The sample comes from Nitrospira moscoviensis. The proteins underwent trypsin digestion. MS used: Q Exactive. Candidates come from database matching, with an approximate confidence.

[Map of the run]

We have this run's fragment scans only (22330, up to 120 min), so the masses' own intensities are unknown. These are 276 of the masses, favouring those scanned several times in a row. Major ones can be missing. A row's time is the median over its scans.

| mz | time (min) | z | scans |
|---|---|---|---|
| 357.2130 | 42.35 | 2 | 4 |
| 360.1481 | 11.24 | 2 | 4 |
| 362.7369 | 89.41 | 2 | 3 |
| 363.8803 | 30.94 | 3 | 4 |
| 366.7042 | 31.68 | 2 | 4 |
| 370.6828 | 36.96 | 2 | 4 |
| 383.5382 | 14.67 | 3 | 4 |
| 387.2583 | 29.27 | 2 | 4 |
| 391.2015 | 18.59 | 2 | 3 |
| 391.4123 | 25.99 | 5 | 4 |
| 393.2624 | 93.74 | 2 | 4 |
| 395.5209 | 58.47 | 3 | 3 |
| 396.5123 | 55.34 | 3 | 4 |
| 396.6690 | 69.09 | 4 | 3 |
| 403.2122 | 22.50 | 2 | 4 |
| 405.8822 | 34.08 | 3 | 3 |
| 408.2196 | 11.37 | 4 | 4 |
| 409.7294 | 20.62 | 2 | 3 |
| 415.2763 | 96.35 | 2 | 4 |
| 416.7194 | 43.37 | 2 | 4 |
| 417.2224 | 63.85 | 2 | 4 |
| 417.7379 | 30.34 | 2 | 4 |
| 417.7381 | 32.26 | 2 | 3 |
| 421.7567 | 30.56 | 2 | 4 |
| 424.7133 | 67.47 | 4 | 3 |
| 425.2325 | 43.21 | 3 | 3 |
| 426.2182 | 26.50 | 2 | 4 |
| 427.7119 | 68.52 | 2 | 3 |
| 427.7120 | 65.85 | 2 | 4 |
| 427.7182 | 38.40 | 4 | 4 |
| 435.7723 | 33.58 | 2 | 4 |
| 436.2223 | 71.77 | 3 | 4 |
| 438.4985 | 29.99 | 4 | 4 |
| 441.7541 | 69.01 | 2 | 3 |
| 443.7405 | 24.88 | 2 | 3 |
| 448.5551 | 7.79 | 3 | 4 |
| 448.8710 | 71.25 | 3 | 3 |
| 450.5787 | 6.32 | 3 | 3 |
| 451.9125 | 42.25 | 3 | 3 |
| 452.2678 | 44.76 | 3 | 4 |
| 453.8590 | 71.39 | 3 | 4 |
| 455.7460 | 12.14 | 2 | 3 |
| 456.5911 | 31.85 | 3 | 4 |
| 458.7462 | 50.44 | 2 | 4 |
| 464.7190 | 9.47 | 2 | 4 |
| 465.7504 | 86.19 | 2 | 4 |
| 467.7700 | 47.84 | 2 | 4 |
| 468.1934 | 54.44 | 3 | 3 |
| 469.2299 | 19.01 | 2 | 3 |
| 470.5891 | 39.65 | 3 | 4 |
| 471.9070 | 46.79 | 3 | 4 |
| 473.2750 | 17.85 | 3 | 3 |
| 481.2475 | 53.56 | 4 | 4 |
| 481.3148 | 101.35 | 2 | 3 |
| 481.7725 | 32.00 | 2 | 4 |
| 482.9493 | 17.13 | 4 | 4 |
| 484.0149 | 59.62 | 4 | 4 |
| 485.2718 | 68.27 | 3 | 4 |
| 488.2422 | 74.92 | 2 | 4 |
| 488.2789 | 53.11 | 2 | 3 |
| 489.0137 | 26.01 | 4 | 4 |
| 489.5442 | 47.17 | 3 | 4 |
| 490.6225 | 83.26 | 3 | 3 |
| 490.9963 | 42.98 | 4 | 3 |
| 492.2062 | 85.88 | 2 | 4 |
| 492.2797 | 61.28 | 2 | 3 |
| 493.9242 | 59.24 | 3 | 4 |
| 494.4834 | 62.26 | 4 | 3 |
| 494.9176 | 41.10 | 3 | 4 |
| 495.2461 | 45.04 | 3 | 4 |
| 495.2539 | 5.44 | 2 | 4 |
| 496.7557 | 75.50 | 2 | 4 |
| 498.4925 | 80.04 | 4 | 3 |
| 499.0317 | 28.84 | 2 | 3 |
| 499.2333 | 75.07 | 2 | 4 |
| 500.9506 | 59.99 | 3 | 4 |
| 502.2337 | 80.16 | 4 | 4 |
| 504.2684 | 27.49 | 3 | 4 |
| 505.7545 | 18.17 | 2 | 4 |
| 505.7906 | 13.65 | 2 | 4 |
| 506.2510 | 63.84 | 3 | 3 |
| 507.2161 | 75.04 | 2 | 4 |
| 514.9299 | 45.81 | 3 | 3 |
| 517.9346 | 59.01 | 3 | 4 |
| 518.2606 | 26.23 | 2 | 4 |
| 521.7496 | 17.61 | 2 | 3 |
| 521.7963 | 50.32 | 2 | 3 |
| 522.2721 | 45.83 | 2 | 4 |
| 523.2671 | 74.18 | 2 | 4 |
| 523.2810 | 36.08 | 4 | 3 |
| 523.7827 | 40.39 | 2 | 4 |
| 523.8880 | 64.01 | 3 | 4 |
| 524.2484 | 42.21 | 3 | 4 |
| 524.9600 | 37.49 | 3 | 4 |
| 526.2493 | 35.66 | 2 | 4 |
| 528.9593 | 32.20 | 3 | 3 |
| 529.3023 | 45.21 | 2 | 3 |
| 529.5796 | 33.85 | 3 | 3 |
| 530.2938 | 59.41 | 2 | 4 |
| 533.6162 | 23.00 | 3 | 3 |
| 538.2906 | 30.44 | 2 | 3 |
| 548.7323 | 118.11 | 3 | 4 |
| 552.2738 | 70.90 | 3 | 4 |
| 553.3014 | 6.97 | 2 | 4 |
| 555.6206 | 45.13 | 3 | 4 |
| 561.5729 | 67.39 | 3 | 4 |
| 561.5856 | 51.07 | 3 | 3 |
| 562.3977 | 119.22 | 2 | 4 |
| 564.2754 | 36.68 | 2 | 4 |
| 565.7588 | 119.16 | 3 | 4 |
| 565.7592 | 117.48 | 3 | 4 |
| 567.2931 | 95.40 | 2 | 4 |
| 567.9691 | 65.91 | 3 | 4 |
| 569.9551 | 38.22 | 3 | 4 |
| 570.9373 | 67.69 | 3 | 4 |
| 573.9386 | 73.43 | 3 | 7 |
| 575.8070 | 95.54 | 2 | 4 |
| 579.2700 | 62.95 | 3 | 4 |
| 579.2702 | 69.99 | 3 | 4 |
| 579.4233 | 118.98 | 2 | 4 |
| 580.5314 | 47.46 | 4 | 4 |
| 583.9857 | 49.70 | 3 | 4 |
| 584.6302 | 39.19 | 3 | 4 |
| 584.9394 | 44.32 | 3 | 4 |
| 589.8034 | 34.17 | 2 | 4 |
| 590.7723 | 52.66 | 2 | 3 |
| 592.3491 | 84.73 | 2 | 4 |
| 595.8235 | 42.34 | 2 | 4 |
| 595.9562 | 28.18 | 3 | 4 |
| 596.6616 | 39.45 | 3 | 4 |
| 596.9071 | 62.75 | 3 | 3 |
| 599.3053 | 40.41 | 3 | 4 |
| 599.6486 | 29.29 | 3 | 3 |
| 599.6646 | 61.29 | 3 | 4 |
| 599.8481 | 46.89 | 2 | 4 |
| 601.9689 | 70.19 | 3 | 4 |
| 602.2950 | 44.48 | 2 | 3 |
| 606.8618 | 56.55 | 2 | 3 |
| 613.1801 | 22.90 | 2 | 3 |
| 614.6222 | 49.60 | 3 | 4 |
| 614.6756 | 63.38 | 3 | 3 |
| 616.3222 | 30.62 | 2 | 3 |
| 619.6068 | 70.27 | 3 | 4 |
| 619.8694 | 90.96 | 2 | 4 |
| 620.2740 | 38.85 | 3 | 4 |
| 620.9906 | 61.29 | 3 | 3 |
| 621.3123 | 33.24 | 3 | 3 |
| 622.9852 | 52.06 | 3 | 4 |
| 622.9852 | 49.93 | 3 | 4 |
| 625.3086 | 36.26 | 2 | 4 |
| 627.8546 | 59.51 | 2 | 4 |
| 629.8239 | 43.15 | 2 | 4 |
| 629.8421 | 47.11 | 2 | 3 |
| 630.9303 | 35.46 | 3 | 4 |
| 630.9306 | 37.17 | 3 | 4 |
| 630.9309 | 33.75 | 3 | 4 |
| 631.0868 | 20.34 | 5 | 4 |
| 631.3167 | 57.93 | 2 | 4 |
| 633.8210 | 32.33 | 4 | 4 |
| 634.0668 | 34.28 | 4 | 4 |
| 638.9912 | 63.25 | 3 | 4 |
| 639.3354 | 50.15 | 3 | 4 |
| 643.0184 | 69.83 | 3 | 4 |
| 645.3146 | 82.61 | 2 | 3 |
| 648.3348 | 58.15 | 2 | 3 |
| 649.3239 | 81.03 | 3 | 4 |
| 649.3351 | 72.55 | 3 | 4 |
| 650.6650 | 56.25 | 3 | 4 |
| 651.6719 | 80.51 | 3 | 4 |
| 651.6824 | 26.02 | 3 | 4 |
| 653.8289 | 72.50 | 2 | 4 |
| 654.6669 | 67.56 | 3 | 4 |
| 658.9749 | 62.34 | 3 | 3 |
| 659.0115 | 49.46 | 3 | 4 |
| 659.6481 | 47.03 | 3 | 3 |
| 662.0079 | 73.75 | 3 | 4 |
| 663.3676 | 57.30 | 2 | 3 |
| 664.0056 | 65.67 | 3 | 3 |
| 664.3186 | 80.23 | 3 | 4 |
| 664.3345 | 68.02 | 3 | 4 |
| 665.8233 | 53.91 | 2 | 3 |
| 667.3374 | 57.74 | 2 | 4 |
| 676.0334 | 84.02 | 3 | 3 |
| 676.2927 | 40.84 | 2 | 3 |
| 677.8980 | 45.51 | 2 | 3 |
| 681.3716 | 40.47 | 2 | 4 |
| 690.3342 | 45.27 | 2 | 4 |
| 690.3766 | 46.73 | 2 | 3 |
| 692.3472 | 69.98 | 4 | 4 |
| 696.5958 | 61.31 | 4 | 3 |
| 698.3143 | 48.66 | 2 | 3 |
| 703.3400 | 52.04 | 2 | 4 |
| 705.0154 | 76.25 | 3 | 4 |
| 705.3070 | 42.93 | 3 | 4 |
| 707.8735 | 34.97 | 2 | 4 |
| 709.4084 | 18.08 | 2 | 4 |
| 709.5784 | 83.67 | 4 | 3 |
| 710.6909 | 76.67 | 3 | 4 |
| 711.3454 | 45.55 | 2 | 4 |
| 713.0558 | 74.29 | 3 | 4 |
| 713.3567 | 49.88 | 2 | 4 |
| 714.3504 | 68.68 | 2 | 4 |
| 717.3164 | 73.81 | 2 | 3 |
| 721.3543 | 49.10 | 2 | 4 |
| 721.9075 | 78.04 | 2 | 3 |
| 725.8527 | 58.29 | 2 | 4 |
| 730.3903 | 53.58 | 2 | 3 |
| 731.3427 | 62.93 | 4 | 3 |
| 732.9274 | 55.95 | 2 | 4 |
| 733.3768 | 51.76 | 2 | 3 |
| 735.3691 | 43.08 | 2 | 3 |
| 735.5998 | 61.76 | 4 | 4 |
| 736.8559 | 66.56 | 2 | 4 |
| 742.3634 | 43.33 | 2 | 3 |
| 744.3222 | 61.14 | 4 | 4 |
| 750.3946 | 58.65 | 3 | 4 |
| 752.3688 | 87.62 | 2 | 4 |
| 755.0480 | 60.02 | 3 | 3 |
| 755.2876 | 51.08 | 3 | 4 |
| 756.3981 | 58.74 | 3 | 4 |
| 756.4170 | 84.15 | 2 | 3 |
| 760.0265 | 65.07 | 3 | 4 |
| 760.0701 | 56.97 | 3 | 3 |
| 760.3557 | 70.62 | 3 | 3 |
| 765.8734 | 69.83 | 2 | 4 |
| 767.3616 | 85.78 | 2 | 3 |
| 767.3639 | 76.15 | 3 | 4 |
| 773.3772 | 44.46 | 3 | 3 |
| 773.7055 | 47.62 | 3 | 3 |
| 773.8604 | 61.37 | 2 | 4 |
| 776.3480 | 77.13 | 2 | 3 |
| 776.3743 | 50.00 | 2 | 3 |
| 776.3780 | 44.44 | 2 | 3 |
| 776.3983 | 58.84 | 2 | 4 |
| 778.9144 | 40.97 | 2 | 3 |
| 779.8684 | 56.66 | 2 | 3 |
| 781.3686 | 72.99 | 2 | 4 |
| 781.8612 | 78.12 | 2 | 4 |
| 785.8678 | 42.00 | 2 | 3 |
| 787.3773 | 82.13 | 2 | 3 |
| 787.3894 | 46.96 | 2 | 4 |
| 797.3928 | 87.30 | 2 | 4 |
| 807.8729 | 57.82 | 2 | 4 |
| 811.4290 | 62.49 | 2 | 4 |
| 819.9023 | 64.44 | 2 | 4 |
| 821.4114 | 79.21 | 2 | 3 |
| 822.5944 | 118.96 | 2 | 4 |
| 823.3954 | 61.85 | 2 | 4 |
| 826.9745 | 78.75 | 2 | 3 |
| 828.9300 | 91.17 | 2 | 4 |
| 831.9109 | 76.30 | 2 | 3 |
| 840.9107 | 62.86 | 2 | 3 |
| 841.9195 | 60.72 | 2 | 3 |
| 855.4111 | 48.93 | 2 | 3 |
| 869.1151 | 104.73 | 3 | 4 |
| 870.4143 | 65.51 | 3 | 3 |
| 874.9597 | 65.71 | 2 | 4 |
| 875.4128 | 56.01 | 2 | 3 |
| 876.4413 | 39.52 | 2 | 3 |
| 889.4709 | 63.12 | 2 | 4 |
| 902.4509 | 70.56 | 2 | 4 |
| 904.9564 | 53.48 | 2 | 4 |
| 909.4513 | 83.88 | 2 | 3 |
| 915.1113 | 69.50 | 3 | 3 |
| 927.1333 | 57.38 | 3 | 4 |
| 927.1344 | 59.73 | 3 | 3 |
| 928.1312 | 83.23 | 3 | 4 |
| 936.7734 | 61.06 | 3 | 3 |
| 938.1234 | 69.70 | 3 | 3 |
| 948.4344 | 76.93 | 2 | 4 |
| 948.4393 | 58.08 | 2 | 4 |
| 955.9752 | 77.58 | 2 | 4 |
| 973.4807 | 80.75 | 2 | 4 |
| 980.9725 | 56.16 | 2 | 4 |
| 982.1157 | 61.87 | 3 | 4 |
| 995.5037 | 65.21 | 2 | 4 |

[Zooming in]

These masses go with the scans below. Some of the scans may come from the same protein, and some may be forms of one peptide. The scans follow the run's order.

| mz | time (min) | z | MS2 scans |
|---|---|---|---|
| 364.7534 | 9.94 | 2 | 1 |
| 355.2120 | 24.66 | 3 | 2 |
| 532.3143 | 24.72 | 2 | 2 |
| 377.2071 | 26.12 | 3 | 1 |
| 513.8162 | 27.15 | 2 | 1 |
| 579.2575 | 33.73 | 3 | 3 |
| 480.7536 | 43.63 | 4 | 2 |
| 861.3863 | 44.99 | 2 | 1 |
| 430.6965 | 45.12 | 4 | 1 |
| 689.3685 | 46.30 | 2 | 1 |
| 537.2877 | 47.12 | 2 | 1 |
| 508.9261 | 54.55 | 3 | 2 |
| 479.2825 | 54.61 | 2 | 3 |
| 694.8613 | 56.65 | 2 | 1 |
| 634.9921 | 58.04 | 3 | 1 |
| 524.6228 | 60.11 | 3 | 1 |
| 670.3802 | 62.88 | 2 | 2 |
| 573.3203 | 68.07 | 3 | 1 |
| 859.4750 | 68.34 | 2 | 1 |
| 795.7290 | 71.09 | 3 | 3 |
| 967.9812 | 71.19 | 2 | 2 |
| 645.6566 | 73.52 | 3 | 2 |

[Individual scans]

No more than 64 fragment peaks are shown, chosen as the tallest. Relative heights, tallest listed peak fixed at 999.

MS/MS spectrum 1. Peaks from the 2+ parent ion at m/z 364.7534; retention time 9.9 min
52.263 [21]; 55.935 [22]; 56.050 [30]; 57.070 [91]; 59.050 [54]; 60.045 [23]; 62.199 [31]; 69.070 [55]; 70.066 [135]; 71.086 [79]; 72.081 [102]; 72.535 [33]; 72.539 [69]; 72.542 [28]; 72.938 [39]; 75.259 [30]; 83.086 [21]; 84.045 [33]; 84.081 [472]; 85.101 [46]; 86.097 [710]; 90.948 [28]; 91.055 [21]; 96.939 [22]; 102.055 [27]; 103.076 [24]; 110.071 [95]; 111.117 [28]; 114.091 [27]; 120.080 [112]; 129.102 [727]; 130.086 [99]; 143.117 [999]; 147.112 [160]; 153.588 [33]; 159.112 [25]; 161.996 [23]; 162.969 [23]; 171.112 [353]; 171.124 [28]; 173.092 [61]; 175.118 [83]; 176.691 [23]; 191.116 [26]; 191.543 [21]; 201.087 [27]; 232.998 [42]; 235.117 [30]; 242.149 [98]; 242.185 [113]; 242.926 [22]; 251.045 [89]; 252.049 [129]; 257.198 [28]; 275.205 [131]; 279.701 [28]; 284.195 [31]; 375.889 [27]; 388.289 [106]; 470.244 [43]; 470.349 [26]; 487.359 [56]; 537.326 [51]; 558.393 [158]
Proposed sequence: GLAVLKK
Chance of being right: 98%
Protein: 2-dehydro-3-deoxyphosphooctonate aldolase (kdsA, A0A0K2GGE4)
Assignments: {"immonium V": 72.08, "immonium K-NH3": 84.08, "immonium L/I": 86.10, "y(1)-H2O": 129.10, "y(1)-NH3": 130.09, "a(2)": 143.12, "y(1)": 147.11, "b(2)": 171.11, "b(3)": 242.15, "internal-LK": 242.19, "y(2)-H2O": 257.20, "y(2)": 275.21, "y(5)(2+)": 279.70, "internal-LAV": 284.20, "y(3)": 388.29, "y(4)": 487.36, "y(5)": 558.39}

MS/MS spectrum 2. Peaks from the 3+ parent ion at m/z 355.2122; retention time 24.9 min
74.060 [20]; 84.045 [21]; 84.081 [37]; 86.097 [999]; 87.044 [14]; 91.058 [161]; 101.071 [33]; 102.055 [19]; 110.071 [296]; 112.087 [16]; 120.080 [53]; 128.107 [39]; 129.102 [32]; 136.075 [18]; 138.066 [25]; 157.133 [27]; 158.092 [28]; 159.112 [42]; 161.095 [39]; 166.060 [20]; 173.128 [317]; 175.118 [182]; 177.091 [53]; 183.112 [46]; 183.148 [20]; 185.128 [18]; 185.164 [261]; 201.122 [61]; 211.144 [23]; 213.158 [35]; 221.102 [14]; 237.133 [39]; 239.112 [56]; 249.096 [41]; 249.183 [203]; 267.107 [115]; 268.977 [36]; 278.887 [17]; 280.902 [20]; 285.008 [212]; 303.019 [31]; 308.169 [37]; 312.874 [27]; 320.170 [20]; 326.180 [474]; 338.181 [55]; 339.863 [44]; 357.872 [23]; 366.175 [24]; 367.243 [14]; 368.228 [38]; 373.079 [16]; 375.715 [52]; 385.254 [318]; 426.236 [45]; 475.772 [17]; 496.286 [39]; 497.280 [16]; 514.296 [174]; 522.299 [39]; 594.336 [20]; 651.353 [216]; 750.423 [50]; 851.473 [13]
Proposed sequence: LVTVHEPIR
Chance of being right: 99%
Protein: Urease subunit gamma (ureA, A0A0K2G9N5)
Assignments: {"immonium T": 74.06, "immonium E-H2O": 84.05, "immonium L/I": 86.10, "immonium E": 102.06, "immonium H": 110.07, "immonium R-NH3": 112.09, "y(1)-NH3": 158.09, "internal-VT-CO": 173.13, "y(1)": 175.12, "internal-VT-H2O": 183.11, "internal-PI-CO": 183.15, "a(2)": 185.16, "internal-VT": 201.12, "internal-PI": 211.14, "b(2)": 213.16, "internal-VH": 237.13, "internal-HE-CO": 239.11, "internal-HE-H2O": 249.10, "internal-HE": 267.11, "internal-TVH-H2O": 320.17, "y(5)(2+)": 326.18, "internal-TVH": 338.18, "internal-VHE": 366.18, "y(3)-H2O": 367.24, "y(3)-NH3": 368.23, "y(6)(2+)": 375.72, "y(3)": 385.25, "y(7)(2+)": 426.24, "y(8)(2+)": 475.77, "y(4)-H2O": 496.29, "y(4)": 514.30, "y(5)": 651.35, "y(6)": 750.42, "y(7)": 851.47}

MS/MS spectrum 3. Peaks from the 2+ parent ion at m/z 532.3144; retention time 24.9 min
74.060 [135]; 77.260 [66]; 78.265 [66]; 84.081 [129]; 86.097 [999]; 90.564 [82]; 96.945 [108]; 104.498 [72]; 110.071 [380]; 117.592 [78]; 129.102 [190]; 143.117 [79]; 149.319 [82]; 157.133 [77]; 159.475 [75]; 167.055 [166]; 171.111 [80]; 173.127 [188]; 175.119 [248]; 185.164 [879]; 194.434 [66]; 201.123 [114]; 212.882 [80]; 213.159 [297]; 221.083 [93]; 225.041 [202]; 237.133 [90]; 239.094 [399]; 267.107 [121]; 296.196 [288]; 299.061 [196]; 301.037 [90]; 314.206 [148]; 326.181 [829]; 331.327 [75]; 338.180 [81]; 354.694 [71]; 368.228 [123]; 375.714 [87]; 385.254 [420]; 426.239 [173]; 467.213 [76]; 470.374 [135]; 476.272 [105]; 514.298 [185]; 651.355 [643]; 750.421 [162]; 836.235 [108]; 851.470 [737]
Same neutral mass as scan 2, in a different charge state and at about the same time. The peaks in common include that scan's y(3), y(4), y(5), y(5)(2+), y(6), y(6)(2+), y(7) and y(7)(2+).
Proposed sequence: LVTVHEPIR
Chance of being right: 99%
Protein: Urease subunit gamma (ureA, A0A0K2G9N5)
Assignments: {"immonium T": 74.06, "immonium L/I": 86.10, "immonium H": 110.07, "internal-VT-CO": 173.13, "y(1)": 175.12, "a(2)": 185.16, "internal-VT": 201.12, "b(2)": 213.16, "internal-VH": 237.13, "internal-HE": 267.11, "b(3)-H2O": 296.20, "b(3)": 314.21, "y(5)(2+)": 326.18, "internal-TVH": 338.18, "y(3)-NH3": 368.23, "y(6)(2+)": 375.71, "y(3)": 385.25, "y(7)(2+)": 426.24, "y(4)": 514.30, "y(5)": 651.36, "y(6)": 750.42, "y(7)": 851.47}

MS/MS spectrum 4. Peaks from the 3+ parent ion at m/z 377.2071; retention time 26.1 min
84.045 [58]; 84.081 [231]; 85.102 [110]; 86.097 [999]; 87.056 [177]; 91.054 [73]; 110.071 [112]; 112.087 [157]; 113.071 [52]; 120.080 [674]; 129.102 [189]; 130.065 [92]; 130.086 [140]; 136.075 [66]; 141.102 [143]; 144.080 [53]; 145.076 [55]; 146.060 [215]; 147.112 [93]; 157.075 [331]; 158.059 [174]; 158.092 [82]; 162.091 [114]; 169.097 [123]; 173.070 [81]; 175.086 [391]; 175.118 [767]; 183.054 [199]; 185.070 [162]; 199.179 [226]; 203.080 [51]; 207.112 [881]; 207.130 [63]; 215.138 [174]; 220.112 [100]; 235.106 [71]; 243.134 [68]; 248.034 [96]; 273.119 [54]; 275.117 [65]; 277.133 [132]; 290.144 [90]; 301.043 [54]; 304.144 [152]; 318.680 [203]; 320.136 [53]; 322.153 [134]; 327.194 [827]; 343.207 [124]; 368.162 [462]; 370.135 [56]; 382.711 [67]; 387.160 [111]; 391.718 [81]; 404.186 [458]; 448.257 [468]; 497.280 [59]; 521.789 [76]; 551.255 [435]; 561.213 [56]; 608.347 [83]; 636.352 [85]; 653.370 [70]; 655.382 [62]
Proposed sequence: SFLEPGRPAR
Chance of being right: 99%
Protein: Tetraacyldisaccharide 4'-kinase (lpxK, A0A0K2GG44)
Assignments: {"immonium E-H2O": 84.05, "immonium L/I": 86.10, "immonium R-NH3": 112.09, "immonium F": 120.08, "internal-PA-CO": 141.10, "y(1)-NH3": 158.09, "internal-PA": 169.10, "y(1)": 175.12, "a(2)": 207.11, "internal-LE-CO": 215.14, "b(2)": 235.11, "internal-LE": 243.13, "y(6)-NH3(2+)": 318.68, "y(6)(2+)": 327.19, "y(3)": 343.21, "y(7)-H2O(2+)": 382.71, "y(7)(2+)": 391.72, "y(8)(2+)": 448.26, "y(9)(2+)": 521.79, "y(6)-NH3": 636.35}

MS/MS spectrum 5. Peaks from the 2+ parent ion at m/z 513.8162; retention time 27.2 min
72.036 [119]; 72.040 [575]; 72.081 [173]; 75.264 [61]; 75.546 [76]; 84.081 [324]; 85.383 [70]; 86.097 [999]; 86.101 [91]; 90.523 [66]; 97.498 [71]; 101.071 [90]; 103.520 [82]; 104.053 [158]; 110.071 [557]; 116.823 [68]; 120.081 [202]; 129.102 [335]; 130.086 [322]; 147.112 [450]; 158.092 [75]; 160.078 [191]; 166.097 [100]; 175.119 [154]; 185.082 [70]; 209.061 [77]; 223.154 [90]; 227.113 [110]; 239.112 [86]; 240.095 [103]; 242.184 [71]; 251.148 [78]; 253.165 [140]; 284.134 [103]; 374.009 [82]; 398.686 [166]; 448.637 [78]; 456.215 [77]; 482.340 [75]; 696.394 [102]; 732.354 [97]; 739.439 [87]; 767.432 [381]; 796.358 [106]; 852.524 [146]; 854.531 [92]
Proposed sequence: not identified

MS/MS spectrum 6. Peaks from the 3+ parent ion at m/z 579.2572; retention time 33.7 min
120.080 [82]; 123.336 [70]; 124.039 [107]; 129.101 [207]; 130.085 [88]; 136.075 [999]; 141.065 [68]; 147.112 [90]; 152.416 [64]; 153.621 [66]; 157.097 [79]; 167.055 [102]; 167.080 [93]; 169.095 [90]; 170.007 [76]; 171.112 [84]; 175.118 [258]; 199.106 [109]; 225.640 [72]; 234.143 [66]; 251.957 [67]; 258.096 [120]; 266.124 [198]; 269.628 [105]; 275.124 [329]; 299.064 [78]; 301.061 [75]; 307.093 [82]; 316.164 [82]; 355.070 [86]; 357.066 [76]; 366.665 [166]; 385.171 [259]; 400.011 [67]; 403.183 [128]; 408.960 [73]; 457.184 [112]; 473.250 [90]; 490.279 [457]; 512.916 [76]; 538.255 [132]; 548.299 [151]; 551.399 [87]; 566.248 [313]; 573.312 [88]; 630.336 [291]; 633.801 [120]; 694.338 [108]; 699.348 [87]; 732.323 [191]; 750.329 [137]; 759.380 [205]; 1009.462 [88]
Proposed sequence: HHQYPSYEGM[Oxidation]PAFR
Chance of being right: 99%
Protein: Aminotransferase (dapL, A0A0K2G7A0)
Assignments: {"immonium F": 120.08, "immonium Y": 136.08, "internal-PA": 169.10, "y(1)": 175.12, "internal-HQ": 266.12, "b(2)": 275.12, "internal-PAF": 316.16, "b(6)-H2O(2+)": 366.67, "b(3)-H2O": 385.17, "b(3)": 403.18, "y(4)-NH3": 473.25, "y(4)": 490.28, "a(4)": 538.26, "b(4)": 566.25, "y(5)-CH4SO": 573.31, "y(6)-CH4SO": 630.34, "y(6)": 694.34, "b(6)-H2O": 732.32, "b(6)": 750.33, "y(7)-CH4SO": 759.38}

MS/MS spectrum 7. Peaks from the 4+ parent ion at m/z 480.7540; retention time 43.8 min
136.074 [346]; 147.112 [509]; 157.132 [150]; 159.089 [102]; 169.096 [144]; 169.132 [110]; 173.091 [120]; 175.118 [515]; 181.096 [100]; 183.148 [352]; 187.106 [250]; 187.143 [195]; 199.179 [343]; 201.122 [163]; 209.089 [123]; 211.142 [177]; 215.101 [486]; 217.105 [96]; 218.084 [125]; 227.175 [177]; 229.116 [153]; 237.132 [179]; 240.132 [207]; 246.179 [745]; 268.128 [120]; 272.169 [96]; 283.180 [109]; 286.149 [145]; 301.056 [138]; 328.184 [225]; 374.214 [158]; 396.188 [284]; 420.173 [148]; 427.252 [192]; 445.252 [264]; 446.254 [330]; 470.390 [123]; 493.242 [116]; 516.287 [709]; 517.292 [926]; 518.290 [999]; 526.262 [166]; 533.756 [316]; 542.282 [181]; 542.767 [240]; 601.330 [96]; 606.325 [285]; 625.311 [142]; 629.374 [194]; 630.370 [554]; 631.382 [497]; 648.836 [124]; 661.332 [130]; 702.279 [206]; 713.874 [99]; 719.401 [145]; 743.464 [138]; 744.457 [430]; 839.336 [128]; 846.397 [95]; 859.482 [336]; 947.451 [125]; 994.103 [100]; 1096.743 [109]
Proposed sequence: QGVEPLLVHTGQHYDVK
Chance of being right: 90%
Protein: UDP-N-acetylglucosamine 2-epimerase-like protein (NITMOv2_3399, A0A0K2GFR0)
Assignments: {"immonium Y": 136.07, "y(1)": 147.11, "y(2)": 246.18, "b(3)-NH3": 268.13, "b(4)-H2O": 396.19, "b(5)-H2O": 493.24, "y(9)-H2O(2+)": 533.76, "y(9)(2+)": 542.77, "b(6)-H2O": 606.33, "y(11)(2+)": 648.84, "y(5)": 661.33, "b(7)-H2O": 719.40, "y(7)": 846.40, "y(8)": 947.45}

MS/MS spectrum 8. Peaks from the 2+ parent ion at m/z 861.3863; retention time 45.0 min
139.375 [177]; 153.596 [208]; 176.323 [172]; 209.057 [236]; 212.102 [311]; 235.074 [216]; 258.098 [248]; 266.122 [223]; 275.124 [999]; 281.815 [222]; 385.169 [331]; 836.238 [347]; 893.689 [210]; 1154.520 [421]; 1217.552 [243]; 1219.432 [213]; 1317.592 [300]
Proposed sequence: HHQYPSYEGMPAFR at M+2
Chance of being right: 60%
Could also be: other (confidence 40%)
Protein: Aminotransferase (dapL, A0A0K2G7A0), if the peptide is right
Assignments: {"b(2)": 275.12, "b(3)-H2O": 385.17, "y(10)": 1154.52, "y(11)": 1317.59}

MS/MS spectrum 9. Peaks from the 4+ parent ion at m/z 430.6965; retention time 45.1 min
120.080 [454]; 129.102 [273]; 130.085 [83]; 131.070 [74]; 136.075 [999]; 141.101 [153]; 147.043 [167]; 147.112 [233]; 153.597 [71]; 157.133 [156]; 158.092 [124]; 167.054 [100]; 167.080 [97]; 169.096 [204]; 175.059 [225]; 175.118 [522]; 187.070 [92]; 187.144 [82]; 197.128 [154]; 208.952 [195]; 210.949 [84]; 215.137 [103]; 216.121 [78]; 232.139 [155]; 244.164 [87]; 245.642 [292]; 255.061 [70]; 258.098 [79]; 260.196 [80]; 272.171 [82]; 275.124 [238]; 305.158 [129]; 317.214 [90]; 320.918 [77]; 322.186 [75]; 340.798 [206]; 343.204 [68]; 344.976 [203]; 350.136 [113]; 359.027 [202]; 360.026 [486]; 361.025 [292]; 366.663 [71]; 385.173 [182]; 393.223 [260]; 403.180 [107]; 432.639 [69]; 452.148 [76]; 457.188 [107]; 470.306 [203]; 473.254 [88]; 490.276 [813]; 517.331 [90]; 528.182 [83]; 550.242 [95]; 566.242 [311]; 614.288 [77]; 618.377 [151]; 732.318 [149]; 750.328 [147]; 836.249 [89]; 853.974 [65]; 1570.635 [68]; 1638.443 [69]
Compared with scan 6, this peptide measures about 15.99 Da lighter. The peaks in common include that scan's b(2), b(3), b(4), b(6), y(1) and y(4).
Proposed sequence: HHQYPSYEGMPAFR
Chance of being right: 99%
Protein: Aminotransferase (dapL, A0A0K2G7A0)
Assignments: {"immonium F": 120.08, "immonium Y": 136.08, "internal-PA-CO": 141.10, "y(1)-NH3": 158.09, "internal-PA": 169.10, "y(1)": 175.12, "internal-EG": 187.07, "y(4)(2+)": 245.64, "b(2)": 275.12, "y(2)-NH3": 305.16, "y(2)": 322.19, "internal-YEG": 350.14, "b(6)-H2O(2+)": 366.66, "b(3)-H2O": 385.17, "y(3)": 393.22, "b(3)": 403.18, "y(4)-NH3": 473.25, "y(4)": 490.28, "b(4)": 566.24, "b(6)-H2O": 732.32, "b(6)": 750.33}

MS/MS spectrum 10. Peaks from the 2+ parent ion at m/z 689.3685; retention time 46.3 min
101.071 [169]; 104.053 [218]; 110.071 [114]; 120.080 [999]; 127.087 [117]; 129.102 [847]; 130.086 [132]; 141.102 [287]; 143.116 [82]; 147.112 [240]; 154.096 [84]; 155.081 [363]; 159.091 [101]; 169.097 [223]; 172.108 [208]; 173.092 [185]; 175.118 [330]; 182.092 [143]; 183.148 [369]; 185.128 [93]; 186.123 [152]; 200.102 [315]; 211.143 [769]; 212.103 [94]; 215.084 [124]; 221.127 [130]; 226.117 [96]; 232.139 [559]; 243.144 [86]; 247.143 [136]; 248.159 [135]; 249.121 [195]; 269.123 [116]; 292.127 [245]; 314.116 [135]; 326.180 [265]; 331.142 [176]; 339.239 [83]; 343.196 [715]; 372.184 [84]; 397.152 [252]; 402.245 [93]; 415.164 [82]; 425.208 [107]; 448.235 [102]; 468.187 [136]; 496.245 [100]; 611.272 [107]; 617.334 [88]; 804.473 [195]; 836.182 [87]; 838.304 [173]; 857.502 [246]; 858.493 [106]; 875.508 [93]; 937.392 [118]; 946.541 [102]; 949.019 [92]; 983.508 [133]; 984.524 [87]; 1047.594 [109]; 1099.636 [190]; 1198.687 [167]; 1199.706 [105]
Proposed sequence: QAMTAAGATTLITK
Chance of being right: 99%
Protein: a variant or close relative of histidine kinase (NITMOv2_3271, A0A0K2GFN3)
Assignments: {"a(1)": 101.07, "immonium M": 104.05, "y(1)-H2O": 129.10, "y(1)-NH3": 130.09, "y(1)": 147.11, "a(2)": 172.11, "b(2)-H2O": 182.09, "b(2)": 200.10, "y(2)": 248.16, "b(3)-NH3": 314.12, "b(3)": 331.14, "b(4)-NH3": 415.16, "y(8)": 804.47, "y(9)-H2O": 857.50, "y(9)-NH3": 858.49, "y(9)": 875.51, "y(10)": 946.54, "y(11)": 1047.59}

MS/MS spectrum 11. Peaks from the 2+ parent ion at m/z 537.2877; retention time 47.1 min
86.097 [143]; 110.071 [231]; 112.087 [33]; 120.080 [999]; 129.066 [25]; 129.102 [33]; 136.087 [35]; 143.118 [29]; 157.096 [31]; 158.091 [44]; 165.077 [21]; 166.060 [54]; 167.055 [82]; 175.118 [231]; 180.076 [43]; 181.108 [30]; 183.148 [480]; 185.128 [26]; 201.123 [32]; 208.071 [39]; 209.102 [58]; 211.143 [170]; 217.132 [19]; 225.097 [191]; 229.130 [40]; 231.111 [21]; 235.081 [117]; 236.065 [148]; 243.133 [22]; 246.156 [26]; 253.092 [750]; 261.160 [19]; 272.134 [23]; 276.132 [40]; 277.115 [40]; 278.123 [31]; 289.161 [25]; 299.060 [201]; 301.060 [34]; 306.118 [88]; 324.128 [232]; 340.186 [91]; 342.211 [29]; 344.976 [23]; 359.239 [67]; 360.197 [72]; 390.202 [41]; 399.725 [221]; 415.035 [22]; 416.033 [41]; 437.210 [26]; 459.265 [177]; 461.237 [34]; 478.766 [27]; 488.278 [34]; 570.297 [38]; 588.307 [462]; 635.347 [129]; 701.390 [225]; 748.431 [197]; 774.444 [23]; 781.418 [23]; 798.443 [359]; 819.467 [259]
Proposed sequence: AGFPIEVANR
Chance of being right: 99%
Protein: Aminotransferase (dapL, A0A0K2G7A0)
Assignments: {"immonium L/I": 86.10, "immonium R-NH3": 112.09, "immonium F": 120.08, "b(2)": 129.07, "y(1)-NH3": 158.09, "y(1)": 175.12, "internal-PI-CO": 183.15, "internal-PI": 211.14, "internal-IE": 243.13, "y(2)-NH3": 272.13, "b(3)": 276.13, "y(2)": 289.16, "internal-PIE": 340.19, "y(3)": 360.20, "y(7)(2+)": 399.73, "y(4)": 459.27, "y(5)-H2O": 570.30, "y(5)": 588.31, "y(6)": 701.39, "y(7)-NH3": 781.42, "y(7)": 798.44}

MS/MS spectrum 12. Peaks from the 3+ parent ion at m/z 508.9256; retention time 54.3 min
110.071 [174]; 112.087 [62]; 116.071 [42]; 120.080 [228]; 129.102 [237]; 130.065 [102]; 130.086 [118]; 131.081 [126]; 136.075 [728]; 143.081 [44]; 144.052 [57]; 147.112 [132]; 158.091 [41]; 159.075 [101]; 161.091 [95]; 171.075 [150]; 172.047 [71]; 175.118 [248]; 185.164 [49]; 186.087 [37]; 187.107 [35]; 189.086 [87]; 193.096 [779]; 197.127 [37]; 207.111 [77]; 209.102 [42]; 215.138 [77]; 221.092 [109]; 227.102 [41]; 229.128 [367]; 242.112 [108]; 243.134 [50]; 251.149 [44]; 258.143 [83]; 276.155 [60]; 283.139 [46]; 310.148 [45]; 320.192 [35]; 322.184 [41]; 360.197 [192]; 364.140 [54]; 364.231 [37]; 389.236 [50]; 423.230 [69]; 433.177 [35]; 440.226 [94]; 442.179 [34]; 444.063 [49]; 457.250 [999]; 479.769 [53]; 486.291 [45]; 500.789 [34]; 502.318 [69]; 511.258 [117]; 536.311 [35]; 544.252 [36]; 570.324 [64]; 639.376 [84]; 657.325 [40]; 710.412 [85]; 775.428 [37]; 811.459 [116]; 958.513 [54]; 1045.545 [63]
Proposed sequence: GYTSASFTAHLLEK
Chance of being right: 99%
Protein: Aminotransferase (dapL, A0A0K2G7A0)
Assignments: {"immonium H": 110.07, "immonium F": 120.08, "y(1)-H2O": 129.10, "y(2)-NH3(2+)": 130.07, "y(1)-NH3": 130.09, "immonium Y": 136.08, "y(1)": 147.11, "a(2)": 193.10, "b(2)": 221.09, "y(2)-H2O": 258.14, "y(2)": 276.16, "internal-TAH": 310.15, "y(5)(2+)": 320.19, "internal-AHL": 322.18, "internal-HLL": 364.23, "y(3)": 389.24, "internal-TAHL": 423.23, "y(8)(2+)": 479.77, "y(4)": 502.32, "y(5)": 639.38, "y(6)": 710.41, "y(7)": 811.46}

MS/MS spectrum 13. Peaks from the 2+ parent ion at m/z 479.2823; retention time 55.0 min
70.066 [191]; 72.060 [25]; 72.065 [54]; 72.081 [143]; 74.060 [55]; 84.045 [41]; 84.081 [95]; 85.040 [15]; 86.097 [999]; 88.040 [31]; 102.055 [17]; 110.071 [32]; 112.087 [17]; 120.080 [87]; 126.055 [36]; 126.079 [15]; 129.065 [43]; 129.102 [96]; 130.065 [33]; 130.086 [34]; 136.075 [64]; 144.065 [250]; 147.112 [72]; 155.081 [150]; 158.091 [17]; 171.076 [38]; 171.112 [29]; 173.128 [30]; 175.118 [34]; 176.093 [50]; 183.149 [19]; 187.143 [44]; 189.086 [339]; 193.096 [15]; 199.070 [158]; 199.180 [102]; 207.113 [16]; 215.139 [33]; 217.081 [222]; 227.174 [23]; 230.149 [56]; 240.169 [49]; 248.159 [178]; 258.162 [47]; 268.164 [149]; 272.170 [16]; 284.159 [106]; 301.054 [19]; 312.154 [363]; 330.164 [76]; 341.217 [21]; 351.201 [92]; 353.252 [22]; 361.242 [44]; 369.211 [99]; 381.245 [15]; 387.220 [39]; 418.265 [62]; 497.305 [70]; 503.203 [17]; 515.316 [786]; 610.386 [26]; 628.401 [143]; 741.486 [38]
Proposed sequence: DTLIPGLTK
Chance of being right: 99%
Protein: Aminotransferase (dapL, A0A0K2G7A0)
Assignments: {"immonium P": 70.07, "immonium T": 74.06, "immonium K-NH3": 84.08, "immonium L/I": 86.10, "a(1)": 88.04, "y(1)-H2O": 129.10, "y(1)-NH3": 130.09, "y(1)": 147.11, "internal-PG": 155.08, "internal-GL": 171.11, "internal-TL-CO": 187.14, "a(2)": 189.09, "b(2)-H2O": 199.07, "internal-LI-CO": 199.18, "internal-TL": 215.14, "b(2)": 217.08, "internal-LI": 227.17, "y(2)-H2O": 230.15, "y(2)": 248.16, "y(5)(2+)": 258.16, "internal-IPG": 268.16, "b(3)-H2O": 312.15, "b(3)": 330.16, "y(3)": 361.24, "internal-PGLT": 369.21, "internal-LIPG": 381.25, "y(4)": 418.27, "y(5)-H2O": 497.31, "y(5)": 515.32, "y(6)-H2O": 610.39, "y(6)": 628.40, "y(7)": 741.49}

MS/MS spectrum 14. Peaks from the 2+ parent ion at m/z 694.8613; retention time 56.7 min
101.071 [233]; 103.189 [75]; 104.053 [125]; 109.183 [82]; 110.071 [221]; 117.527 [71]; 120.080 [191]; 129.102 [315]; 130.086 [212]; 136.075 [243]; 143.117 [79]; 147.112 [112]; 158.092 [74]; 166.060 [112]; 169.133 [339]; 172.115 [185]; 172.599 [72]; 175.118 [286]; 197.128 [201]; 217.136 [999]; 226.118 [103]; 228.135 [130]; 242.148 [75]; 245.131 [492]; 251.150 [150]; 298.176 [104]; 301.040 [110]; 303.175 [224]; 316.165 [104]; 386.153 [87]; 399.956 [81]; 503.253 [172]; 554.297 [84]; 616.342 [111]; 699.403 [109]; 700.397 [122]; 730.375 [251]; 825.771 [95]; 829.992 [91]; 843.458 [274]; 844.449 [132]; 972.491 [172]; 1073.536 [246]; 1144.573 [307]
Proposed sequence: MLATELNLAEQR
Chance of being right: 99%
Protein: histidine kinase (NITMOv2_3271, A0A0K2GFN3)
Assignments: {"immonium Q": 101.07, "immonium M": 104.05, "y(1)-NH3": 158.09, "y(1)": 175.12, "a(2)": 217.14, "b(2)": 245.13, "y(2)": 303.18, "b(3)": 316.17, "y(4)": 503.25, "y(5)": 616.34, "y(6)": 730.38, "y(7)": 843.46, "y(8)": 972.49, "y(9)": 1073.54, "y(10)": 1144.57}

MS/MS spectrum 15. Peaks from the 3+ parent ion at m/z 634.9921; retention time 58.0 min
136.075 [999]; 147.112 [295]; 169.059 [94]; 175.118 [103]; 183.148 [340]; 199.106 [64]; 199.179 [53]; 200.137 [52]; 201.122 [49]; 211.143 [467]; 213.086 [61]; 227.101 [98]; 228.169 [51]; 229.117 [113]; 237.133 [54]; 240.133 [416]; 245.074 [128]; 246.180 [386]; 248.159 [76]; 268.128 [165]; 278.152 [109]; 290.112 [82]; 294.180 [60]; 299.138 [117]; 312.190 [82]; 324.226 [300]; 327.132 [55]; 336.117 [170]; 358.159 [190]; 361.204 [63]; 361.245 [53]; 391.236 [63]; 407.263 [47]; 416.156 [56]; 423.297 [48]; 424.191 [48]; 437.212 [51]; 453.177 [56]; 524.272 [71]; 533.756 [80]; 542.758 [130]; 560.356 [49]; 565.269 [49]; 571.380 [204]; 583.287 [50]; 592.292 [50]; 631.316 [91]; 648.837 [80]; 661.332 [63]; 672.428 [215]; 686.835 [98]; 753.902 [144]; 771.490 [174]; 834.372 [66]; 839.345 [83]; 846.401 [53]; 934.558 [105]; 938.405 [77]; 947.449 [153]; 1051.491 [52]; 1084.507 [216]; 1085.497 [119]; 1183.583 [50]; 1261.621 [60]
Relative to scan 7, the neutral mass is about 17.03 Da lighter. Shared peaks include that scan's y(1), y(2), y(5), y(7), y(8), y(9)(2+) and y(11)(2+).
Proposed sequence: [Gln->pyro-Glu]-QGVEPLLVHTGQHYDVK
Chance of being right: 99%
Protein: UDP-N-acetylglucosamine 2-epimerase-like protein (NITMOv2_3399, A0A0K2GFR0)
Assignments: {"immonium Y": 136.08, "y(1)": 147.11, "b(2)": 169.06, "internal-PL-CO": 183.15, "internal-EP-CO": 199.11, "internal-VE-CO": 201.12, "internal-PL": 211.14, "internal-EP": 227.10, "y(2)-H2O": 228.17, "internal-VE": 229.12, "internal-VH": 237.13, "a(3)": 240.13, "y(2)": 246.18, "b(3)": 268.13, "internal-PLL": 324.23, "y(3)": 361.20, "internal-HYD": 416.16, "internal-PLLV": 423.30, "internal-HTGQ": 424.19, "y(4)": 524.27, "y(9)-H2O(2+)": 533.76, "y(9)(2+)": 542.76, "internal-PLLVH": 560.36, "y(10)-H2O(2+)": 583.29, "y(10)(2+)": 592.29, "y(11)(2+)": 648.84, "y(5)": 661.33, "y(13)(2+)": 753.90, "y(7)": 846.40, "y(8)": 947.45, "y(9)": 1084.51, "y(10)": 1183.58}
Likely interfering peptide: GDYYVTPLITK (2+, m/z 635.34): y(2) 248.16, b(3) 336.12, y(3) 361.25, y(5) 571.38, y(6) 672.43, y(7) 771.49, y(8) 934.56

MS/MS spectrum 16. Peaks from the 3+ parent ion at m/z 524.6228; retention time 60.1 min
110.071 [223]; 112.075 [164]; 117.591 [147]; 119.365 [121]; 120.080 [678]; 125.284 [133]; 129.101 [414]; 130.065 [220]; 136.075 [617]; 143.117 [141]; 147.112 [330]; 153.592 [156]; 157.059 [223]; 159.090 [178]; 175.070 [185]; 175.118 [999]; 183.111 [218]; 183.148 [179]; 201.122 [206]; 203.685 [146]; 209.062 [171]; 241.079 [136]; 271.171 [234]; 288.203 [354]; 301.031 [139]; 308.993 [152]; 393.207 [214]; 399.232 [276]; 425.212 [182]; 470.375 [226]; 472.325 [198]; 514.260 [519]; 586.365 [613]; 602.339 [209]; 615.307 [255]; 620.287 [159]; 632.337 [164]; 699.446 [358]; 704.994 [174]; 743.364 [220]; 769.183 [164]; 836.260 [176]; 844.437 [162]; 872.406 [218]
Proposed sequence: RLEDTQELNALLR at M+1
Chance of being right: 99%
Protein: UDP-N-acetylglucosamine 2-epimerase-like protein (NITMOv2_3399, A0A0K2GFR0)
Assignments: {"y(1)": 175.12, "y(2)": 288.20, "b(3)": 399.23, "y(4)": 472.33, "b(4)": 514.26, "y(5)": 586.37, "b(5)": 615.31, "y(6)": 699.45, "b(6)": 743.36, "b(7)": 872.41}

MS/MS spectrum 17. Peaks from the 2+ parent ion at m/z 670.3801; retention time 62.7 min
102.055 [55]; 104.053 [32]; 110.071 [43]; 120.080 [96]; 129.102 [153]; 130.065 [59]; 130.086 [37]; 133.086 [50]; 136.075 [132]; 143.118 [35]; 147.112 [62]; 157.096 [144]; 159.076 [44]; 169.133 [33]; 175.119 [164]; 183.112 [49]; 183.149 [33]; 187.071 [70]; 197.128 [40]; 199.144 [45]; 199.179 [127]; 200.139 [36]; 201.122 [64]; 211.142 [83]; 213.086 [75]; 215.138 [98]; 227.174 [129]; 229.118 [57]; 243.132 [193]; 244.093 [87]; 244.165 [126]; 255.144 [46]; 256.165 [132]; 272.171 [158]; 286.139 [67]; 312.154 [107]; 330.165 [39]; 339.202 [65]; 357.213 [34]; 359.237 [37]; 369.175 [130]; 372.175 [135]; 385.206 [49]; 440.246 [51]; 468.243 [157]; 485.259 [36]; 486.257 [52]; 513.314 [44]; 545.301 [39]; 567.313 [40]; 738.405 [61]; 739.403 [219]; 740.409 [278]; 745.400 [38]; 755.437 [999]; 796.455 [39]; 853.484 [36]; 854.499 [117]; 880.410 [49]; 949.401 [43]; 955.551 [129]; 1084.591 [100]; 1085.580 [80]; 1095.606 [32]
Proposed sequence: VGVETVPLGELAR
Chance of being right: 99%
Protein: Peptide chain release factor 3 (prfC, A0A0K2GBV2)
Assignments: {"immonium E": 102.06, "a(2)": 129.10, "b(2)": 157.10, "y(1)": 175.12, "b(3)": 256.17, "internal-GVE": 286.14, "internal-VET-H2O": 312.15, "internal-VET": 330.17, "a(4)": 357.21, "y(3)": 359.24, "b(4)": 385.21, "b(5)-H2O": 468.24, "b(5)": 486.26, "y(5)": 545.30, "b(6)-H2O": 567.31, "y(7)-NH3": 738.41, "y(7)": 755.44, "y(8)": 854.50, "y(9)": 955.55, "y(10)": 1084.59}
Likely interfering peptide: IEELIPEAAVPR (2+, m/z 668.87): b(2) 243.13, y(2) 272.17, b(3) 372.18, b(4) 485.26, y(5) 513.31, y(7) 739.40

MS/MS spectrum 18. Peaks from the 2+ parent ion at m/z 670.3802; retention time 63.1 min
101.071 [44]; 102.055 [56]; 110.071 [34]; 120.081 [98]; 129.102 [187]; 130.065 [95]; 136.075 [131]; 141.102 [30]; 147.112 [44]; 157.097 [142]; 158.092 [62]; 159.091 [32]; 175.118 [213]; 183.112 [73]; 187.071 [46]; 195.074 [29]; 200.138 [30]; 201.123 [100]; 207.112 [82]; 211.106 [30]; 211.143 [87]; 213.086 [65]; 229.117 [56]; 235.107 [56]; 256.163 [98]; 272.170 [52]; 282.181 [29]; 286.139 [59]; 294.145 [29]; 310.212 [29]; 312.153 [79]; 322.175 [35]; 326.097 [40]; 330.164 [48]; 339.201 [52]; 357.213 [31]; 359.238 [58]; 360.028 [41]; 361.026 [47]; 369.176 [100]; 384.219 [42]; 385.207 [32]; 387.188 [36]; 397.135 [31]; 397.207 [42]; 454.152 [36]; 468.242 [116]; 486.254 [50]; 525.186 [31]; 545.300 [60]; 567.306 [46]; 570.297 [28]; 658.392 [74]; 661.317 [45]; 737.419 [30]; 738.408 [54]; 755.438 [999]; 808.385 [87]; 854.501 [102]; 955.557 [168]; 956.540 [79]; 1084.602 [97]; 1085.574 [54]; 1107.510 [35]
The same precursor as scan 17 and at about the same time. Shared peaks include scan 17's b(5), y(1), y(3), y(5), y(7), y(8), y(9) and y(10).
Proposed sequence: VGVETVPLGELAR
Chance of being right: 99%
Protein: Peptide chain release factor 3 (prfC, A0A0K2GBV2)
Assignments: {"immonium E": 102.06, "a(2)": 129.10, "b(2)": 157.10, "y(1)-NH3": 158.09, "y(1)": 175.12, "internal-TV-H2O": 183.11, "internal-GE": 187.07, "internal-TV": 201.12, "internal-VE-H2O": 211.11, "internal-PL": 211.14, "internal-VE": 229.12, "b(3)": 256.16, "internal-GVE": 286.14, "internal-VPL": 310.21, "internal-VET-H2O": 312.15, "internal-VET": 330.16, "a(4)": 357.21, "y(3)": 359.24, "b(4)": 385.21, "internal-GVET": 387.19, "internal-PLGE": 397.21, "b(5)-H2O": 468.24, "b(5)": 486.25, "y(5)": 545.30, "b(6)-H2O": 567.31, "y(6)": 658.39, "y(7)-H2O": 737.42, "y(7)-NH3": 738.41, "y(7)": 755.44, "y(8)": 854.50, "y(9)": 955.56, "y(10)": 1084.60}

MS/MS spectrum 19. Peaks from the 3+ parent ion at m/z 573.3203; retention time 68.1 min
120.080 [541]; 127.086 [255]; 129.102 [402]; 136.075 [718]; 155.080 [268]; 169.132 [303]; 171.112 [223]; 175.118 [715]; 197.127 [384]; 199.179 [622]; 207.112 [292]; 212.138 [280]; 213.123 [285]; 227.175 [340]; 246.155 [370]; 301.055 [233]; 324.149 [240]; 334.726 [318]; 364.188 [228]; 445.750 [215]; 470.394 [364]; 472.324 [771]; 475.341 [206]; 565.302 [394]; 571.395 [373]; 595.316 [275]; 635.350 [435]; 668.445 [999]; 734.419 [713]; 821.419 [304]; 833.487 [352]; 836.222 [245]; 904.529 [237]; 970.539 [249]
Proposed sequence: LLAGPPEAGDEPVLIAR
Chance of being right: 90%
Protein: Tetraacyldisaccharide 4'-kinase (lpxK, A0A0K2GG44)
Assignments: {"y(1)": 175.12, "a(2)": 199.18, "b(2)": 227.18, "y(2)": 246.16, "y(6)(2+)": 334.73, "y(4)": 472.32, "y(5)": 571.40, "y(6)": 668.45}

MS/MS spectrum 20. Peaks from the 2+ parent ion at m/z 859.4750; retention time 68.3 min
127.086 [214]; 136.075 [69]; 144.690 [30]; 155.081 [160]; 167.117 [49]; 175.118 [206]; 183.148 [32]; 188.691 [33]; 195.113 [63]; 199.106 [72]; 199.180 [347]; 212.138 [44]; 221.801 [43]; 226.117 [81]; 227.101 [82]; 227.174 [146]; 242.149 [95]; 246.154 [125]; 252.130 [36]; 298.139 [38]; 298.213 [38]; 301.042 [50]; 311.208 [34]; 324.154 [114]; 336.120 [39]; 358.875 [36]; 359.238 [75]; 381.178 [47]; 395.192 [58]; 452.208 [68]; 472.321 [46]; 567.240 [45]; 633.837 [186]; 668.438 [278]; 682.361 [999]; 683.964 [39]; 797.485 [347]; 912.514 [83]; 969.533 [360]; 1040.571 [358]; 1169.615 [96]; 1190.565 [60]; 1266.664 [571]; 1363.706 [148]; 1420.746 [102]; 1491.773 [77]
Same neutral mass as scan 19, at another charge and at about the same time. Recurring here: scan 19's b(2), y(1), y(2), y(4) and y(6).
Proposed sequence: LLAGPPEAGDEPVLIAR
Chance of being right: 99%
Protein: Tetraacyldisaccharide 4'-kinase (lpxK, A0A0K2GG44)
Assignments: {"internal-GP-CO": 127.09, "internal-GP": 155.08, "internal-PP-CO": 167.12, "y(1)": 175.12, "internal-PP": 195.11, "internal-PE-CO": 199.11, "a(2)": 199.18, "internal-AGP": 226.12, "internal-PE": 227.10, "b(2)": 227.17, "internal-LAG": 242.15, "y(2)": 246.15, "internal-PEA": 298.14, "b(3)": 298.21, "internal-PPE": 324.15, "y(3)": 359.24, "internal-GPPE": 381.18, "internal-PPEA": 395.19, "internal-PPEAG": 452.21, "y(4)": 472.32, "internal-PPEAGD": 567.24, "y(12)(2+)": 633.84, "y(6)": 668.44, "y(13)(2+)": 682.36, "y(7)": 797.49, "y(8)": 912.51, "y(9)": 969.53, "y(10)": 1040.57, "y(11)": 1169.62, "y(12)": 1266.66, "y(13)": 1363.71, "y(14)": 1420.75, "y(15)": 1491.77}

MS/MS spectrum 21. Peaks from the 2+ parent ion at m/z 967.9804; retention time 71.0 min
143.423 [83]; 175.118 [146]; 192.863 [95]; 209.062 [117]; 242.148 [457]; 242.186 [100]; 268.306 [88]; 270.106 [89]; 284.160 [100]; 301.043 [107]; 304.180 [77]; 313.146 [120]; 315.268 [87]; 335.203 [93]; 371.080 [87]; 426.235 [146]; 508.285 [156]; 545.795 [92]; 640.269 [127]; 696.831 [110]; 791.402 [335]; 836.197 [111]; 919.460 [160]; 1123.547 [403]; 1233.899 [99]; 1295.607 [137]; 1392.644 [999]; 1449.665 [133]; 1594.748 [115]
Proposed sequence: AGIVTTPGN[Deamidated]GFGAPGEGYIR
Chance of being right: 90%
Protein: Aminotransferase (dapL, A0A0K2G7A0)
Assignments: {"y(1)": 175.12, "b(3)": 242.15, "internal-PGN[Deamidated]": 270.11, "y(4)": 508.29, "y(14)(2+)": 696.83, "y(7)": 791.40, "y(9)": 919.46, "y(11)": 1123.55, "y(13)": 1295.61, "y(14)": 1392.64, "y(16)": 1594.75}

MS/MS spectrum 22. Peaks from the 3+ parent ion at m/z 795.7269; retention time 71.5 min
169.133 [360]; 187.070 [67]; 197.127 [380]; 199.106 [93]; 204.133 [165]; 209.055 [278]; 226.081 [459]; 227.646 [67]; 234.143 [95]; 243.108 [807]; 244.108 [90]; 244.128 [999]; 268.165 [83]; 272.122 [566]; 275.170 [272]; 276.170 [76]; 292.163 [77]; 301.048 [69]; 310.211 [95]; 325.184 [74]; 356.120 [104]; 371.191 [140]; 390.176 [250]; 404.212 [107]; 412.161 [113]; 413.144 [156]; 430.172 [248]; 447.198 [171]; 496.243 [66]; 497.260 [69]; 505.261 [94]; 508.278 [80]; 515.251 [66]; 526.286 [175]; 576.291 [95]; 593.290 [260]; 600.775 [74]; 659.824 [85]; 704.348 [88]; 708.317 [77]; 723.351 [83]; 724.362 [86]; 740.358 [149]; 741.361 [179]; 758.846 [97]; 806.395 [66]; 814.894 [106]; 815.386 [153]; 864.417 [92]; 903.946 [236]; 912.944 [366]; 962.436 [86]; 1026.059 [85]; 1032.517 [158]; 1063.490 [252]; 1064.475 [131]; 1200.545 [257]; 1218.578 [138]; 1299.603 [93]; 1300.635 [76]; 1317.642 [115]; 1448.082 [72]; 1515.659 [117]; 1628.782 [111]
Proposed sequence: NQFGLPVLTDVHTEEQATEAGK at M+1
Chance of being right: 99%
Protein: 2-dehydro-3-deoxyphosphooctonate aldolase (kdsA, A0A0K2GGE4)
Assignments: {"internal-PV-CO": 169.13, "internal-PV": 197.13, "y(2)": 204.13, "b(2)-NH3": 226.08, "b(2)": 243.11, "y(5)-H2O(2+)": 244.13, "internal-GLP": 268.17, "y(3)": 275.17, "internal-LPV": 310.21, "b(3)": 390.18, "y(4)": 404.21, "b(4)-NH3": 430.17, "b(4)": 447.20, "y(5)": 505.26, "internal-PVLTD": 526.29, "y(6)": 576.29, "y(11)(2+)": 600.78, "y(7)": 704.35, "y(15)(2+)": 814.89, "y(8)-H2O": 815.39, "y(16)(2+)": 864.42, "y(17)-H2O(2+)": 903.95, "y(17)(2+)": 912.94, "y(9)": 962.44, "y(10)": 1063.49, "y(11)": 1200.55, "y(12)": 1299.60, "y(15)": 1628.78}

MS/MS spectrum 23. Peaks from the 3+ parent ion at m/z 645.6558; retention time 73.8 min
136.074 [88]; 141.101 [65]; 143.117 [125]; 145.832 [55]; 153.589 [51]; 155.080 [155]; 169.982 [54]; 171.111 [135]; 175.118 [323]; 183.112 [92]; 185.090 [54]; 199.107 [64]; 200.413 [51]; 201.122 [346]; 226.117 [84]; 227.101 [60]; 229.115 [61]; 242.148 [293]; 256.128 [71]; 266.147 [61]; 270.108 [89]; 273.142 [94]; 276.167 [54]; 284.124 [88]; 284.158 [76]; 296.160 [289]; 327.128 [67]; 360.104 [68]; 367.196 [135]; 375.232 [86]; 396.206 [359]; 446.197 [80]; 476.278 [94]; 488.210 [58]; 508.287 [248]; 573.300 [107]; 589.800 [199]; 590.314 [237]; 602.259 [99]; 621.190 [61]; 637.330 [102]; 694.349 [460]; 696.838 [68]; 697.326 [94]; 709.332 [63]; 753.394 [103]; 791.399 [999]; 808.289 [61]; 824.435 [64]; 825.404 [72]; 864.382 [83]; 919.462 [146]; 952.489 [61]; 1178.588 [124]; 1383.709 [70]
Same neutral mass as scan 21, in a different charge state, but 3 min later. Recurring here: scan 21's b(3), y(1), y(4), y(7), y(9) and y(14)(2+).
Proposed sequence: AGIVTTPGN[Deamidated]GFGAPGEGYIR
Chance of being right: 90%
Protein: Aminotransferase (dapL, A0A0K2G7A0)
Assignments: {"immonium Y": 136.07, "internal-GI-CO": 143.12, "internal-PG": 155.08, "internal-GI": 171.11, "y(1)": 175.12, "internal-VT-H2O": 183.11, "internal-TP": 199.11, "internal-VT": 201.12, "internal-GAP": 226.12, "b(3)": 242.15, "internal-TPG": 256.13, "internal-PGN[Deamidated]": 270.11, "internal-PGE": 284.12, "internal-PGN[Deamidated]G": 327.13, "y(7)(2+)": 396.21, "y(4)": 508.29, "y(5)": 637.33, "y(6)": 694.35, "y(14)(2+)": 696.84, "y(7)": 791.40, "y(9)": 919.46}

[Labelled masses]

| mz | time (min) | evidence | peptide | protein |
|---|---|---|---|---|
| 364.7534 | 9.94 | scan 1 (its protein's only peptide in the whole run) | GLAVLKK | kdsA (rests on one peptide) |
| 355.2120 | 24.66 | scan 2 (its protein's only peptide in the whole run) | LVTVHEPIR | ureA (rests on one peptide) |
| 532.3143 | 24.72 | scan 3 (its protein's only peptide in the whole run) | LVTVHEPIR | ureA (rests on one peptide) |
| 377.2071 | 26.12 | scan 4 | SFLEPGRPAR | lpxK |
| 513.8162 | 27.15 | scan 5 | unknown | - |
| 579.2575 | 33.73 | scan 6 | HHQYPSYEGM[Oxidation]PAFR | dapL |
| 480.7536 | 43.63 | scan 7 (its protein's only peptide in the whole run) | QGVEPLLVHTGQHYDVK | UDP-N-acetylglucosamine 2-epimerase-like protein (A0A0K2GFR0) (rests on one peptide) |
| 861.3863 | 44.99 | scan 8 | HHQYPSYEGMPAFR at M+2 (uncertain) | dapL, if the peptide is right |
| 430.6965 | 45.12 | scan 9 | HHQYPSYEGMPAFR | dapL |
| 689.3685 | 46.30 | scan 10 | QAMTAAGATTLITK | a variant or close relative of histidine kinase (A0A0K2GFN3) |
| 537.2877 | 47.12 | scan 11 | AGFPIEVANR | dapL |
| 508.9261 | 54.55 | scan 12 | GYTSASFTAHLLEK | dapL |
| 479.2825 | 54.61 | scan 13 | DTLIPGLTK | dapL |
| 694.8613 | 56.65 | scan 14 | MLATELNLAEQR | histidine kinase (A0A0K2GFN3) |
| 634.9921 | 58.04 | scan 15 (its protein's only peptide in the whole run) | [Gln->pyro-Glu]-QGVEPLLVHTGQHYDVK | UDP-N-acetylglucosamine 2-epimerase-like protein (A0A0K2GFR0) (rests on one peptide) |
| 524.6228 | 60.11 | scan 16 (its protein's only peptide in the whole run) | RLEDTQELNALLR at M+1 | UDP-N-acetylglucosamine 2-epimerase-like protein (A0A0K2GFR0) (rests on one peptide) |
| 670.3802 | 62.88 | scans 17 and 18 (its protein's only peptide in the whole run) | VGVETVPLGELAR | prfC (rests on one peptide) |
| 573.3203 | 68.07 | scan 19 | LLAGPPEAGDEPVLIAR | lpxK |
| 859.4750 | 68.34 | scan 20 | LLAGPPEAGDEPVLIAR | lpxK |
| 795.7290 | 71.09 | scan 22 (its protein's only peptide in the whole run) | NQFGLPVLTDVHTEEQATEAGK at M+1 | kdsA (rests on one peptide) |
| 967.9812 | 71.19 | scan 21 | AGIVTTPGN[Deamidated]GFGAPGEGYIR | dapL |
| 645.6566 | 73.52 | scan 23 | AGIVTTPGN[Deamidated]GFGAPGEGYIR | dapL |

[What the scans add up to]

- Scans 1 and 22: 2 peptides of 2-dehydro-3-deoxyphosphooctonate aldolase (kdsA, A0A0K2GGE4). These scans cover residues 76-82 and 85-106 of its 275 residues.
- Scans 4, 19 and 20: 2 peptides of Tetraacyldisaccharide 4'-kinase (lpxK, A0A0K2GG44). These scans cover residues 2-11 and 101-117 of its 354 residues.
- Scans 6, 9, 11, 12, 13, 21 and 23: 5 peptides of Aminotransferase (dapL, A0A0K2G7A0). These scans cover residues 2-11, 66-79, 307-315 and 336-369 of its 391 residues. Scan 8 may belong here too.
- Scans 7, 15 and 16: 2 peptides of UDP-N-acetylglucosamine 2-epimerase-like protein (NITMOv2_3399, A0A0K2GFR0). These scans cover residues 27-43 and 243-255 of its 372 residues.
- Scans 10 and 14: 2 peptides of histidine kinase (NITMOv2_3271, A0A0K2GFN3) or of its close relatives.